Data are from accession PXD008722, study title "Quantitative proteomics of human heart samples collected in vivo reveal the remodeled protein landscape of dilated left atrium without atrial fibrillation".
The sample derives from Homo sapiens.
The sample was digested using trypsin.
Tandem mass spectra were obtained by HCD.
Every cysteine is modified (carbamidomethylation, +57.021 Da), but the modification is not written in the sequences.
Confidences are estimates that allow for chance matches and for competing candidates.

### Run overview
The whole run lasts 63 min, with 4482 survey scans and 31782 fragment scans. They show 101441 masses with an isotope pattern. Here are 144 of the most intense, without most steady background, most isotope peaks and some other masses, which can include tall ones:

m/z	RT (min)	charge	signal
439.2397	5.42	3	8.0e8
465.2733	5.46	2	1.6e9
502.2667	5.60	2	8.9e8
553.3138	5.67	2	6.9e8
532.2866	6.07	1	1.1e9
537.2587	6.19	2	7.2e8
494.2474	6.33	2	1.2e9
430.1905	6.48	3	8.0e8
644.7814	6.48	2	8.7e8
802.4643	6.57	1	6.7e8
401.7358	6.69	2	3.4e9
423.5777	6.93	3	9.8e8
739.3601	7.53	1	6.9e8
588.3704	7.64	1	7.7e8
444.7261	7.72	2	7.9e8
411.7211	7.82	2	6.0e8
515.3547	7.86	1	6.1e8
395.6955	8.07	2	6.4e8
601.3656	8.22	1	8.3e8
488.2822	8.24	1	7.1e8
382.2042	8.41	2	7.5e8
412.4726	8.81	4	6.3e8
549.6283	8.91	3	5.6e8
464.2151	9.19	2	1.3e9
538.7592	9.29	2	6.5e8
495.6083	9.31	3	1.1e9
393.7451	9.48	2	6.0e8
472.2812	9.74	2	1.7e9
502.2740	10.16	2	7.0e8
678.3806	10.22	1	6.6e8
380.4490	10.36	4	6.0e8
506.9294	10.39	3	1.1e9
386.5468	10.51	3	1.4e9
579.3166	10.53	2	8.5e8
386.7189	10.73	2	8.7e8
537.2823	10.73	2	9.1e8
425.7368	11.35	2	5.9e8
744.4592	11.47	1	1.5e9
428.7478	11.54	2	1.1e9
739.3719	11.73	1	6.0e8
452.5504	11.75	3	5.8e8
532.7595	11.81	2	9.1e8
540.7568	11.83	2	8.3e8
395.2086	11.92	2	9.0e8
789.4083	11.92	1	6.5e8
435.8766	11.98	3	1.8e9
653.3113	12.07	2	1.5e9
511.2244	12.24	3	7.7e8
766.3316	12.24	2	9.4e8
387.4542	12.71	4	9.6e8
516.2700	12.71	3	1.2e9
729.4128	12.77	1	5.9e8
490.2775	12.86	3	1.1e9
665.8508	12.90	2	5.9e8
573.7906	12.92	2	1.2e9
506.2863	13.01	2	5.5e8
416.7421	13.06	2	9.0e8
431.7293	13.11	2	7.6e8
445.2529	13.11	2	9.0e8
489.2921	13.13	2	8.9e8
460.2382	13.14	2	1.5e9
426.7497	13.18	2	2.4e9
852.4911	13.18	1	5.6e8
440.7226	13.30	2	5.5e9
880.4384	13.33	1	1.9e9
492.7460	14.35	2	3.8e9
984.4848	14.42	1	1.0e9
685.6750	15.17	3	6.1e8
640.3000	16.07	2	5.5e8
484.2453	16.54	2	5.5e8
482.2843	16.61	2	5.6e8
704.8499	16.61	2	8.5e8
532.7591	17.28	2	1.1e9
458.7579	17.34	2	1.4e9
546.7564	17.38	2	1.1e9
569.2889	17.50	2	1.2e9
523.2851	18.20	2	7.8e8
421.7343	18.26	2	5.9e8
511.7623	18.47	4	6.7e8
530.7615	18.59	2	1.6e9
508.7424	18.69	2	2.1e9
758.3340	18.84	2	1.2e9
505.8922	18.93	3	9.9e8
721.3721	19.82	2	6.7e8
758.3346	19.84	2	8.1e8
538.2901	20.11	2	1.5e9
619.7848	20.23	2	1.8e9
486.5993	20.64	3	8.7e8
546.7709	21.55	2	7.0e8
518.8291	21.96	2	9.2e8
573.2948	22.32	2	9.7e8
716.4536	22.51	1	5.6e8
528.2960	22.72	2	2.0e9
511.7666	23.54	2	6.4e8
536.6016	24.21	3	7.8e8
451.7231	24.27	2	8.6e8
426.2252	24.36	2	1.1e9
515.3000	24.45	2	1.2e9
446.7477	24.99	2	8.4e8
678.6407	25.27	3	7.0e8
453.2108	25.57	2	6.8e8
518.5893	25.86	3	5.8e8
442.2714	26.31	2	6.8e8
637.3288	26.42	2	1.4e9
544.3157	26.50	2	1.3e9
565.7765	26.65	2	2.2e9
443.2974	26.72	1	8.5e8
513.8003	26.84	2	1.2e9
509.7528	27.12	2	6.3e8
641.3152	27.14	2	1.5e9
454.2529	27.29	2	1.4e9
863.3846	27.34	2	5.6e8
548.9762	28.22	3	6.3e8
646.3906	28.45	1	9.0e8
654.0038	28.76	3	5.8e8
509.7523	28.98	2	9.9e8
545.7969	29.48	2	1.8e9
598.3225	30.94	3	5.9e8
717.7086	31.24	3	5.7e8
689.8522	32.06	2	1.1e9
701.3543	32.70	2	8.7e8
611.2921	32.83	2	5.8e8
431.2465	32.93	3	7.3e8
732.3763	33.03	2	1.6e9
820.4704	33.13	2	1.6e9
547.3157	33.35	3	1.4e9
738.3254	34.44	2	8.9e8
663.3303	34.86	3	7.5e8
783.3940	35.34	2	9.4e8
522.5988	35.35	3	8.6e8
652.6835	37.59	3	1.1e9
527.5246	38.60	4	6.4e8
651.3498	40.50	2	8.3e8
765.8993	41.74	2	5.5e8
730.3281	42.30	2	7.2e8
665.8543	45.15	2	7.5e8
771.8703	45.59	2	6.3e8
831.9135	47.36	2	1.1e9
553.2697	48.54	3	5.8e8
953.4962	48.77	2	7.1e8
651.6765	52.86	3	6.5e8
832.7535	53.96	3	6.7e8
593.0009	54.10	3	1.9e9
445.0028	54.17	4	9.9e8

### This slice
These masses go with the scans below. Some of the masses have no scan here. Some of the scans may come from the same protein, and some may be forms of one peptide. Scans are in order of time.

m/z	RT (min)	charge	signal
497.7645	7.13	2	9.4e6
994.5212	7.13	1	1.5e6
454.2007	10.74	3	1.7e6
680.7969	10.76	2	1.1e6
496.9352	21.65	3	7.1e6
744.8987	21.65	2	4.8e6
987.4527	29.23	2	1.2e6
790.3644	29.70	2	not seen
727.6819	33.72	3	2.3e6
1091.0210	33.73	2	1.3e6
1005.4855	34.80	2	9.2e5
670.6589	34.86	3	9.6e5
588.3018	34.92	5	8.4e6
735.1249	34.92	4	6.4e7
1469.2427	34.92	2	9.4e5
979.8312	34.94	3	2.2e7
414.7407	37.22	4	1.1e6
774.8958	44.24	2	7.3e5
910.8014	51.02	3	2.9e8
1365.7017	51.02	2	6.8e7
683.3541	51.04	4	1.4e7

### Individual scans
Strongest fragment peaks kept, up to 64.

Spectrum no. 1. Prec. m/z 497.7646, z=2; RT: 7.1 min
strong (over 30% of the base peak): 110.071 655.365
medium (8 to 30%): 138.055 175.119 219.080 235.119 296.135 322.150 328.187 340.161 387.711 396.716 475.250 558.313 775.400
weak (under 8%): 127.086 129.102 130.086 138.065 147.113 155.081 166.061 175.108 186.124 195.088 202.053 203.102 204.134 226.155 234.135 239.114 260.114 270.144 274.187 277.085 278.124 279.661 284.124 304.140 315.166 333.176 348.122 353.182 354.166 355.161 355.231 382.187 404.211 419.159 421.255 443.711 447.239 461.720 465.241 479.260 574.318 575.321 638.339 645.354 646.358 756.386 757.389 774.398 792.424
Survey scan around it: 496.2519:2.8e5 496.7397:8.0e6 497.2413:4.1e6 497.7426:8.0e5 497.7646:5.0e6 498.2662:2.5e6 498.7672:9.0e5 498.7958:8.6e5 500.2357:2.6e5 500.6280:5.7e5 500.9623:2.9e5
Peak labels: 175.119 y1 +R | 274.187 y2 +V | 421.255 y3 +F | 558.313 y4 +H | 279.661 y4(2+) | 655.365 y5 +P | 328.187 y5(2+) | 792.424 y6 +H | 396.716 y6(2+) | 447.239 y7(2+) +T | 203.102 b2 +TT | 340.161 b3 +H | 638.339 y5-NH3 | 775.400 y6-NH3 | 322.150 b3-H2O | 175.108 a2 | 235.119 internal HP | 239.114 internal TH | 382.187 internal PHF | 110.071 immonium H
What it could be:
* TTHPHFVR [0.99]

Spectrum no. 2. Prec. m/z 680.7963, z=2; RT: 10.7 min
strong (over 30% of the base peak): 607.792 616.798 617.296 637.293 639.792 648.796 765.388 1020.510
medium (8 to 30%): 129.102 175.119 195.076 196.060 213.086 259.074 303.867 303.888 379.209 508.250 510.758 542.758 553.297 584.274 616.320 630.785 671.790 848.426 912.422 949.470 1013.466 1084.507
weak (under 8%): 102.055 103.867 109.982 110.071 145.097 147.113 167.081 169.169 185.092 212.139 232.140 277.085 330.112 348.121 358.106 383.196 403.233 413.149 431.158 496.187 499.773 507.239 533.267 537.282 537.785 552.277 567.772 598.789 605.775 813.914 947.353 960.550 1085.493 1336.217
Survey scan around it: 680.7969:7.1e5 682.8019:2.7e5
Peak labels: 175.119 y1 +R | 232.140 y2 +G | 379.209 y3 +F | 508.250 y4 +E | 637.293 y5 +E | 765.388 y6 +K | 383.196 y6(2+) | 912.422 y7 +M(ox) | 1013.466 y8 +T | 507.239 y8(2+) | 1084.507 y9 +A | 542.758 y9(2+) | 277.085 b2 +EM(ox) | 348.121 b3 +A | 848.426 y7-CH4SO | 949.470 y8-CH4SO | 1020.510 y9-CH4SO | 510.758 y9-CH4SO(2+) | 213.086 b2-CH4SO | 259.074 b2-H2O | 330.112 b3-H2O | 431.158 b4-H2O | 102.055 a1 | 648.796 precursor-CH4SO(2+) | 671.790 precursor-H2O(2+)
What it could be:
* EM(ox)ATM(ox)KEEFGR [0.99]

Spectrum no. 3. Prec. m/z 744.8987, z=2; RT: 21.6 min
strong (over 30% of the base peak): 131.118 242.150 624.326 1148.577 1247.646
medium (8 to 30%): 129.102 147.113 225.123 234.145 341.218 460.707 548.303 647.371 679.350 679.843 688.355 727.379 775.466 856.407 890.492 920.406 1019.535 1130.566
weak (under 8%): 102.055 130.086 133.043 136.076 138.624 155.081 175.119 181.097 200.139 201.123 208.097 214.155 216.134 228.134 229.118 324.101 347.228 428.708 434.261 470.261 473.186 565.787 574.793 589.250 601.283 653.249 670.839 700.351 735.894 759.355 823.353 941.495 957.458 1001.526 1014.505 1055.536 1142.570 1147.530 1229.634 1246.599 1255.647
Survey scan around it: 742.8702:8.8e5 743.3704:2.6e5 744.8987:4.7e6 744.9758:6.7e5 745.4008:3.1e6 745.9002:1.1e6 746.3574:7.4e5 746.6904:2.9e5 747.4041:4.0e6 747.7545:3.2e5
Peak labels: 147.113 y1 +K | 234.145 y2 +S | 347.228 y3 +L | 434.261 y4 +S | 548.303 y5 +N | 647.371 y6 +V | 775.466 y7 +K | 890.492 y8 +D | 1019.535 y9 +E | 1148.577 y10 +E | 574.793 y10(2+) | 1247.646 y11 +V | 624.326 y11(2+) | 688.355 y12(2+) +Q | 242.150 b2 +LQ | 341.218 b3 +V | 470.261 b4 +E | 941.495 b8 | 1055.536 b9 +N | 1142.570 b10 +S | 1255.647 b11 +L | 129.102 y1-H2O | 130.086 y1-NH3 | 216.134 y2-H2O | 1001.526 y9-H2O | 1130.566 y10-H2O | 565.787 y10-H2O(2+) | 1229.634 y11-H2O | 679.350 y12-H2O(2+) | 679.843 y12-NH3(2+) | 225.123 b2-NH3 | 214.155 a2 | 735.894 precursor-H2O(2+) | 200.139 internal QV-CO | 201.123 internal SL | 228.134 internal QV | 229.118 internal VE | 473.186 internal VEED | 102.055 immonium E
What it could be:
* LQVEEDKVNSLSK [0.99]

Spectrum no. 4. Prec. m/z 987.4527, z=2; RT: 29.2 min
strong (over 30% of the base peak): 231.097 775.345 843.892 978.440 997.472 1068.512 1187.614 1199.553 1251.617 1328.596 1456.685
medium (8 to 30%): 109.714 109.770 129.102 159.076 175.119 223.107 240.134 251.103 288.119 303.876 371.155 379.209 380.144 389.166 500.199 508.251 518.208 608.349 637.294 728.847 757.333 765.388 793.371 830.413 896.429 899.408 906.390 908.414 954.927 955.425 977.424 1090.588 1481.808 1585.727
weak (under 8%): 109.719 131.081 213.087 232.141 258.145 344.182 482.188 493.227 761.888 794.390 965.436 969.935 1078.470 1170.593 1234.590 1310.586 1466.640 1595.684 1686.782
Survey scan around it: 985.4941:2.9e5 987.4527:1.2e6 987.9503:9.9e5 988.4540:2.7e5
Relative to scan 2, the neutral mass is about 613.31 Da heavier. Recurring here: that scan's y1, y2, y3, y4, y5 and y6.
Peak labels: 175.119 y1 +R | 232.141 y2 +G | 379.209 y3 +F | 508.251 y4 +E | 637.294 y5 +E | 765.388 y6 +K | 896.429 y7 +M | 997.472 y8 +T | 1068.512 y9 +A | 1199.553 y10 +M | 1328.596 y11 +E | 1456.685 y12 +K | 728.847 y12(2+) | 1585.727 y13 +E | 793.371 y13(2+) | 1686.782 y14 +T | 843.892 y14(2+) | 908.414 y15(2+) +E | 159.076 b2 +SA | 288.119 b3 +E | 389.166 b4 +T | 518.208 b5 +E | 775.345 b7 +KE | 906.390 b8 +M | 977.424 b9 +A | 1078.470 b10 +T | 1466.640 b13 +MKE | 1595.684 b14 +E | 1310.586 y11-H2O | 899.408 y15-H2O(2+) | 371.155 b4-H2O | 500.199 b5-H2O | 757.333 b7-H2O | 131.081 a2 | 978.440 precursor-H2O(2+) | 213.087 internal ET-H2O | 231.097 internal ET | 240.134 internal EK-H2O | 258.145 internal EK
What it could be:
* SAETEKEMATMKEEFGR [0.99]

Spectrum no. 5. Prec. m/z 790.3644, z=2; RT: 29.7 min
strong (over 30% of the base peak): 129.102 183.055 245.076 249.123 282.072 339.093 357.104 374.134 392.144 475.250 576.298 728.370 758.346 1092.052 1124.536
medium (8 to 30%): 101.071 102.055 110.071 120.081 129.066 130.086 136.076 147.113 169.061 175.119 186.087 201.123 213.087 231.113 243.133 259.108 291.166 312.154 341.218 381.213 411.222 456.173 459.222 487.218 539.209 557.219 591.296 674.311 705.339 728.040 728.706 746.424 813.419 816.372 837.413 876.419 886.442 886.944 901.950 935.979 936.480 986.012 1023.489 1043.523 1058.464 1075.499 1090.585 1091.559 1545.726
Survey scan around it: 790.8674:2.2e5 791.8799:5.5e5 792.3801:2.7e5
Peak labels: 591.296 y5 | 705.339 y6 +N | 1075.499 y9 +NQQ | 392.144 b3 +EFD | 245.076 y2-H2O | 816.372 y7-NH3 | 259.108 b2-H2O | 374.134 b3-H2O | 487.218 b4-H2O | 1058.464 b9-H2O | 102.055 a1 | 249.123 a2 | 101.071 immonium Q | 120.081 immonium F
What it could be:
* EFDINQQNSKIED [0.90]

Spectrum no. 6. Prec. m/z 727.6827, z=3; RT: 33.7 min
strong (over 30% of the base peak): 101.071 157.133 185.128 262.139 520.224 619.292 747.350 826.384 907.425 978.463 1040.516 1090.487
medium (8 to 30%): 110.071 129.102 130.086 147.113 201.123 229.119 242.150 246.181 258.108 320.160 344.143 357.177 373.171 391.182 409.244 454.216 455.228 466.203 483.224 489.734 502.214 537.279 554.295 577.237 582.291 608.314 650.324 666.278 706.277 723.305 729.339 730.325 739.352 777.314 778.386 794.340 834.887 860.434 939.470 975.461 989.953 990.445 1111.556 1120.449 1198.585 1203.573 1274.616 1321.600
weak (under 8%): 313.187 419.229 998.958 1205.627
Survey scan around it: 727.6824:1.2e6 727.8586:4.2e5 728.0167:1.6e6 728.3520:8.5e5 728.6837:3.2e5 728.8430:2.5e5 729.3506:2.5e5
Peak labels: 147.113 y1 +K | 262.139 y2 +D | 391.182 y3 +E | 520.224 y4 +E | 619.292 y5 +V | 747.350 y6 +Q | 860.434 y7 +L | 975.461 y8 +D | 1090.487 y9 +D | 1203.573 y10 +L | 1274.616 y11 +A | 834.887 y14(2+) +HQQ(deam) | 998.958 y17(2+) +QEA | 185.128 b2 +AL | 313.187 b3 +Q | 650.324 b6 +EAH | 778.386 b7 +Q | 907.425 b8 +Q(deam) | 454.216 b8(2+) | 978.463 b9 +A | 489.734 b9(2+) | 1321.600 b12 +LDD | 129.102 y1-H2O | 130.086 y1-NH3 | 373.171 y3-H2O | 502.214 y4-H2O | 729.339 y6-H2O | 730.325 y6-NH3 | 989.953 y17-H2O(2+) | 990.445 y17-NH3(2+) | 157.133 a2 | 201.123 internal LD-CO | 229.119 internal LD | 242.150 internal LQ | 258.108 internal QE | 344.143 internal LDD | 357.177 internal DLQ | 466.203 internal QEAH | 101.071 immonium Q | 110.071 immonium H
What it could be:
* ALQEAHQQ(deam)ALDDLQVEEDK [0.90]
* ALQEAHQ(deam)QALDDLQVEEDK [0.10]
The peaks do not settle the modification site.

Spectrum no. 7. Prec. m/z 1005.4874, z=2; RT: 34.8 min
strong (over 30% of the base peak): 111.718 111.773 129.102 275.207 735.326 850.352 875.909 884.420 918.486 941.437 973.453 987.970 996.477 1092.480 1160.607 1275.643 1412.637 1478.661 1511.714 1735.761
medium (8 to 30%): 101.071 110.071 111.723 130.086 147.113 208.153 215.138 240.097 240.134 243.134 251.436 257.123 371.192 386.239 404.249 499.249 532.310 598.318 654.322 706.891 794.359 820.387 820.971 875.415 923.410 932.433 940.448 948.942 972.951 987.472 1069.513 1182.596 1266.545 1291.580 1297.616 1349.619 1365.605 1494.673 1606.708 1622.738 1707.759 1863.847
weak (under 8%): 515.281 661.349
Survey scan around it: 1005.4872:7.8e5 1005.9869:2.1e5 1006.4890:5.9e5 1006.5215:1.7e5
Peak labels: 147.113 y1 +K | 275.207 y2 +K | 404.249 y3 +E | 532.310 y4 +Q | 661.349 y5 +E | 918.486 y8 +GSL | 1160.607 y10 +LE | 1275.643 y11 +D | 1412.637 y12 +D(na) | 1511.714 y13 +V | 820.387 y14(2+) +Q | 884.420 y15(2+) +Q | 948.942 y16(2+) +E | 243.134 b2 +LE | 371.192 b3 +Q | 499.249 b4 +Q | 598.318 b5 +V | 735.326 b6 +D(na) | 850.352 b7 +D | 1092.480 b9 +LE | 1349.619 b12 +GSL | 1478.661 b13 +E | 1606.708 b14 +Q | 1735.761 b15 +E | 1863.847 b16 +K | 932.433 b16(2+) | 129.102 y1-H2O | 130.086 y1-NH3 | 386.239 y3-H2O | 515.281 y4-NH3 | 1622.738 y14-NH3 | 875.415 y15-H2O(2+) | 875.909 y15-NH3(2+) | 215.138 a2 | 1707.759 a15 | 996.477 precursor-H2O(2+) | 257.123 internal QQ | 101.071 immonium Q
What it could be:
* LEQQVDDLEGSLEQEKK with a sodium ion in place of a proton (+21.982 Da); the site is not settled [0.90]

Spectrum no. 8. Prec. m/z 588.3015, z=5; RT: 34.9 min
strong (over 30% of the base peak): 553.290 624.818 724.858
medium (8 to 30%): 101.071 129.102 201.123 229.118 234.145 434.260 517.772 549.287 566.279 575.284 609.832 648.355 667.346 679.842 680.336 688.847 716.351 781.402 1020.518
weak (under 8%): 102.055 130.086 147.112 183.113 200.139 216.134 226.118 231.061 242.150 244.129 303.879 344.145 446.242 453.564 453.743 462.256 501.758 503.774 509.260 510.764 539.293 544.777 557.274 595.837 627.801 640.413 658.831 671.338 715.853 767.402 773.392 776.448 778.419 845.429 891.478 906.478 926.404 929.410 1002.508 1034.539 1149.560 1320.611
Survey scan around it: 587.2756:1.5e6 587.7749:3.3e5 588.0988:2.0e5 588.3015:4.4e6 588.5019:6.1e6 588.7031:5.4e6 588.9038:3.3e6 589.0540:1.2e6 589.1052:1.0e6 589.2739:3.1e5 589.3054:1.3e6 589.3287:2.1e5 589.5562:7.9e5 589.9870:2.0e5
Compared with scan 3, this peptide measures about 1448.69 Da heavier. Shared peaks include scan 3's y1, y2 and y4.
Peak labels: 147.112 y1 +K | 234.145 y2 +S | 434.260 y4 +SL | 549.287 y5 +N(deam) | 648.355 y6 +V | 776.448 y7 +K | 891.478 y8 +D | 446.242 y8(2+) | 1020.518 y9 +E | 510.764 y9(2+) | 1149.560 y10 +E | 575.284 y10(2+) | 624.818 y11(2+) +V | 688.847 y12(2+) +Q | 200.139 b2 +KA | 778.419 b7 | 906.478 b8 +Q | 453.743 b8(2+) | 1034.539 b9 +Q | 517.772 b9(2+) | 553.290 b10(2+) +A | 609.832 b11(2+) +L | 667.346 b12(2+) +D | 724.858 b13(2+) +D | 781.402 b14(2+) +L | 845.429 b15(2+) +Q | 129.102 y1-H2O | 130.086 y1-NH3 | 216.134 y2-H2O | 1002.508 y9-H2O | 501.758 y9-H2O(2+) | 566.279 y10-H2O(2+) | 679.842 y12-H2O(2+) | 680.336 y12-NH3(2+) | 183.113 b2-NH3 | 509.260 b9-NH3(2+) | 544.777 b10-NH3(2+) | 658.831 b12-NH3(2+) | 715.853 b13-H2O(2+) | 716.351 b13-NH3(2+) | 201.123 internal SL | 229.118 internal LD | 231.061 internal DD | 242.150 internal LQ | 244.129 internal DK | 344.145 internal LDD | 101.071 immonium Q | 102.055 immonium E
What it could be:
* KALQEAHQQALDDLQVEEDKVN(deam)SLSK [0.99]

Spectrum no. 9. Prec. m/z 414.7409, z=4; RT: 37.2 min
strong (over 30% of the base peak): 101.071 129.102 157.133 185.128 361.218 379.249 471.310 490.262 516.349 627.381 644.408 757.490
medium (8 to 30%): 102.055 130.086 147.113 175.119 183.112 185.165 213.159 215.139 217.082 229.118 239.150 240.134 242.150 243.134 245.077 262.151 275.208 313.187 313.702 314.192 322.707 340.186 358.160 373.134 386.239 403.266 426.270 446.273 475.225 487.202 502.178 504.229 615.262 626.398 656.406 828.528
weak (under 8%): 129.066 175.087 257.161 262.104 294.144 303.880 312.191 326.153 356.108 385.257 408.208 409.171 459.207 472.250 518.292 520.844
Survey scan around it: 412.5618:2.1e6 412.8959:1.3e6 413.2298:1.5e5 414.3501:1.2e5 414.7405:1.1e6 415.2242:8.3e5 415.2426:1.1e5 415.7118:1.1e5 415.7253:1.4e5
Peak labels: 147.113 y1 +K | 275.208 y2 +K | 403.266 y3 +Q | 516.349 y4 +L | 644.408 y5 +Q | 322.707 y5(2+) | 757.490 y6 +L | 379.249 y6(2+) | 828.528 y7 +A | 471.310 y8(2+) +L | 520.844 y9(2+) +V | 243.134 b2 +IE | 358.160 b3 +D | 487.202 b4 +E | 615.262 b5 +Q | 129.102 y1-H2O | 130.086 y1-NH3 | 385.257 y3-H2O | 386.239 y3-NH3 | 627.381 y5-NH3 | 314.192 y5-NH3(2+) | 215.139 a2 | 459.207 a4 | 157.133 internal LA-CO | 185.128 internal LA | 185.165 internal VL-CO | 213.159 internal VL | 217.082 internal ED-CO | 242.150 internal LQ | 245.077 internal ED | 257.161 internal QK | 313.187 internal ALQ | 373.134 internal DEQ | 426.270 internal LALQ | 502.178 internal EDEQ | 101.071 immonium Q | 102.055 immonium E
What it could be:
* IEDEQVLALQLQKK with an M+1 precursor [0.99]

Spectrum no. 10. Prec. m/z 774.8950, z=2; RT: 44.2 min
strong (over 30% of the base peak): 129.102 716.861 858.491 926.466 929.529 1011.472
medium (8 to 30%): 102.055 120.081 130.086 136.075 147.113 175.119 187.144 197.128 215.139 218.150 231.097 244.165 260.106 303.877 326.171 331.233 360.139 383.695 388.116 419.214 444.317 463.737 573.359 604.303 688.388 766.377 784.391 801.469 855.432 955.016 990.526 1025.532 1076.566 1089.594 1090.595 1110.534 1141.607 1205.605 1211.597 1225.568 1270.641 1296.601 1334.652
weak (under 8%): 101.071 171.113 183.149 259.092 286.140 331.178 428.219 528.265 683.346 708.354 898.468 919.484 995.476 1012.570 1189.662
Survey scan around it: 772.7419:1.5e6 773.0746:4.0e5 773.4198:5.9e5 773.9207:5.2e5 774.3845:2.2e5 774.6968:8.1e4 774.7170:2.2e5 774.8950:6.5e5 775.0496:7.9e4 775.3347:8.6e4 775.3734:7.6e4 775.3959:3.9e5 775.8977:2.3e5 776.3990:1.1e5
Peak labels: 147.113 y1 +K | 218.150 y2 +A | 331.233 y3 +I | 444.317 y4 +I | 573.359 y5 +E | 688.388 y6 +D | 801.469 y7 +L | 858.491 y8 +G | 929.529 y9 +A | 1076.566 y10 +M(ox) | 1205.605 y11 +E | 1334.652 y12 +E | 215.139 b2 +LT | 129.102 y1-H2O | 130.086 y1-NH3 | 1012.570 y10-CH4SO | 1141.607 y11-CH4SO | 197.128 b2-H2O | 326.171 b3-H2O | 187.144 a2 | 766.377 precursor-NH3(2+) | 286.140 internal GLD | 360.139 internal TEE | 102.055 immonium E
What it could be:
* LTEEM(ox)AGLDEIIAK [0.99]

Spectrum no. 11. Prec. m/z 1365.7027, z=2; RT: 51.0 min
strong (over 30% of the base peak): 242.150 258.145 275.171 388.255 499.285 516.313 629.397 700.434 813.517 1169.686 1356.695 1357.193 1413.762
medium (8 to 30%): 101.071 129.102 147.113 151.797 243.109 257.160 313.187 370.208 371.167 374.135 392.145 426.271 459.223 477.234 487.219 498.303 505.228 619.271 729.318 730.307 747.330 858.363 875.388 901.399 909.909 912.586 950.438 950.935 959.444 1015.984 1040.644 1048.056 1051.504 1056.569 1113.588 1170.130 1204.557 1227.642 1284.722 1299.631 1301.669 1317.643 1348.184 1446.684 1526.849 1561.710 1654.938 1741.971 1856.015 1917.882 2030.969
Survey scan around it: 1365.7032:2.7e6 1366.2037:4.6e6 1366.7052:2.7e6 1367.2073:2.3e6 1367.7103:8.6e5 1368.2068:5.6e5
Compared with scan 5, this peptide measures about 1150.68 Da heavier. Recurring here: that scan's b3. Moved by the same mass: that scan's y5 to 1741.971 (y15 here), y6 to 1856.015 (y16 here).
Peak labels: 147.113 y1 +K | 275.171 y2 +Q | 388.255 y3 +L | 516.313 y4 +Q | 629.397 y5 +L | 700.434 y6 +A | 813.517 y7 +L | 912.586 y8 +V | 1040.644 y9 +Q | 1169.686 y10 +E | 1284.722 y11 +D | 1413.762 y12 +E | 1526.849 y13 +I | 1654.938 y14 +K | 1741.971 y15 +S | 1856.015 y16 +N | 1056.569 y18(2+) +QQ | 1113.588 y19(2+) +N | 1170.130 y20(2+) +I | 1227.642 y21(2+) +D | 392.145 b3 +EFD | 505.228 b4 +I | 619.271 b5 +N | 747.330 b6 +Q | 875.388 b7 +Q | 1204.557 b10 +NSK | 1317.643 b11 +I | 1446.684 b12 +E | 1561.710 b13 +D | 909.909 b15(2+) +EQ | 1917.882 b16 +V | 959.444 b16(2+) | 2030.969 b17 +L | 1015.984 b17(2+) | 1051.504 b18(2+) +A | 129.102 y1-H2O | 257.160 y2-H2O | 258.145 y2-NH3 | 498.303 y4-H2O | 499.285 y4-NH3 | 1048.056 y18-NH3(2+) | 374.135 b3-H2O | 487.219 b4-H2O | 729.318 b6-H2O | 730.307 b6-NH3 | 858.363 b7-NH3 | 1299.631 b11-H2O | 901.399 b15-NH3(2+) | 950.438 b16-H2O(2+) | 950.935 b16-NH3(2+) | 477.234 a4 | 1356.695 precursor-H2O(2+) | 1357.193 precursor-NH3(2+) | 242.150 internal LQ | 243.109 internal NQ | 313.187 internal ALQ | 370.208 internal QLQ | 371.167 internal NQQ | 426.271 internal LALQ | 101.071 immonium Q
What it could be:
* EFDINQQNSKIEDEQVLALQLQK [0.99]

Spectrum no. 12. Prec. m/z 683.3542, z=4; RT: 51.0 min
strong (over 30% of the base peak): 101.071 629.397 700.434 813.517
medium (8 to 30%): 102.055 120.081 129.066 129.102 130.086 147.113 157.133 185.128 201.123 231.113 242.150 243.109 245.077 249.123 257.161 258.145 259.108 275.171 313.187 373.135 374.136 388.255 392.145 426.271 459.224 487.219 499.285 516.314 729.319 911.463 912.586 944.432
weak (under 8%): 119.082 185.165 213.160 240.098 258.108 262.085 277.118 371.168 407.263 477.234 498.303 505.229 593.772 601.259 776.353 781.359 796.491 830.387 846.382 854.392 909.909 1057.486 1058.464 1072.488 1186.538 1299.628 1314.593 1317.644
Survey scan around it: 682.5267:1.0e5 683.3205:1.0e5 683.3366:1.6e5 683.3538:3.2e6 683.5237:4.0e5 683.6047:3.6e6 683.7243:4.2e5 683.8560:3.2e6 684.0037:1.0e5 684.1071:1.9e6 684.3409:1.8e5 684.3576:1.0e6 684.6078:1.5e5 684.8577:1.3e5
Same neutral mass as scan 11, at another charge and at about the same time. The peaks in common include scan 11's y1, y2, y3, y4, y5, y6, y7 and y8.
Peak labels: 147.113 y1 +K | 275.171 y2 +Q | 388.255 y3 +L | 516.314 y4 +Q | 629.397 y5 +L | 700.434 y6 +A | 813.517 y7 +L | 407.263 y7(2+) | 912.586 y8 +V | 277.118 b2 +EF | 392.145 b3 +D | 505.229 b4 +I | 1317.644 b11 | 781.359 b13(2+) +ED | 909.909 b15(2+) +EQ | 129.102 y1-H2O | 130.086 y1-NH3 | 257.161 y2-H2O | 258.145 y2-NH3 | 498.303 y4-H2O | 499.285 y4-NH3 | 796.491 y7-NH3 | 259.108 b2-H2O | 374.136 b3-H2O | 487.219 b4-H2O | 601.259 b5-H2O | 729.319 b6-H2O | 1186.538 b10-H2O | 593.772 b10-H2O(2+) | 1299.628 b11-H2O | 102.055 a1 | 249.123 a2 | 477.234 a4 | 157.133 internal LA-CO | 185.128 internal LA | 185.165 internal VL-CO | 213.160 internal VL | 240.098 internal EQ-H2O | 242.150 internal LQ | 243.109 internal NQ | 245.077 internal ED | 258.108 internal EQ | 313.187 internal ALQ | 371.168 internal NQQ | 373.135 internal DEQ | 426.271 internal LALQ | 101.071 immonium Q | 120.081 immonium F
What it could be:
* EFDINQQNSKIEDEQVLALQLQK [0.99]

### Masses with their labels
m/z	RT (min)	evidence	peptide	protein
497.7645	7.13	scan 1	TTHPHFVR	MYH6 (or a close relative)
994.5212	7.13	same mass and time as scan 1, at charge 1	TTHPHFVR	MYH6 (or a close relative)
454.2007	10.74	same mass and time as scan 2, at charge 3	EM(ox)ATM(ox)KEEFGR	MYH6
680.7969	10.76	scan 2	EM(ox)ATM(ox)KEEFGR	MYH6
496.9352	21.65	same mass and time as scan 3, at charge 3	LQVEEDKVNSLSK	MYH6
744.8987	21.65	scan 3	LQVEEDKVNSLSK	MYH6
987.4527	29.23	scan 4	SAETEKEMATMKEEFGR	MYH6
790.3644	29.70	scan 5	EFDINQQNSKIED	MYH6
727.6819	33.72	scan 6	ALQEAHQQ(deam)ALDDLQVEEDK (site uncertain)	MYH6
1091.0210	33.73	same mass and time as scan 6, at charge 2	ALQEAHQQ(deam)ALDDLQVEEDK (site uncertain)	MYH6
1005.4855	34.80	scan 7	LEQQVDDLEGSLEQEKK with a sodium ion in place of a proton (+21.982 Da) (unlocalised)	MYH6 (or a close relative)
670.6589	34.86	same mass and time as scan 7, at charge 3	LEQQVDDLEGSLEQEKK and a sodium ion in place of a proton (+21.982 Da), position not fixed by the fragments	MYH6 (or a close relative)
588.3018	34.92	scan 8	KALQEAHQQALDDLQVEEDKVN(deam)SLSK	MYH6
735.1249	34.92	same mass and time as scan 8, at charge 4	KALQEAHQQALDDLQVEEDKVN(deam)SLSK	MYH6
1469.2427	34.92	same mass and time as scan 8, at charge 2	KALQEAHQQALDDLQVEEDKVN(deam)SLSK	MYH6
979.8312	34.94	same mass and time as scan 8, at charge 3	KALQEAHQQALDDLQVEEDKVN(deam)SLSK	MYH6
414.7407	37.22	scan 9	IEDEQVLALQLQKK with an M+1 precursor	MYH6
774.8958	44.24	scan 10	LTEEM(ox)AGLDEIIAK	MYH6 (or a close relative)
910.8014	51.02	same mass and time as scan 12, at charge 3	EFDINQQNSKIEDEQVLALQLQK	MYH6
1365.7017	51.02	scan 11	EFDINQQNSKIEDEQVLALQLQK	MYH6
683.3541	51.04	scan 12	EFDINQQNSKIEDEQVLALQLQK	MYH6

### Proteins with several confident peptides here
- Scans 1, 2, 3, 4, 5, 6, 7, 8, 9, 10, 11 and 12: 11 peptides of Myosin-6 (MYH6, P13533). These scans cover residues 666-673, 844-860, 980-993, 999-1024, 1029-1045 and 1086-1109 of its 1939 residues. 3 of the peptides could also come from a close relative.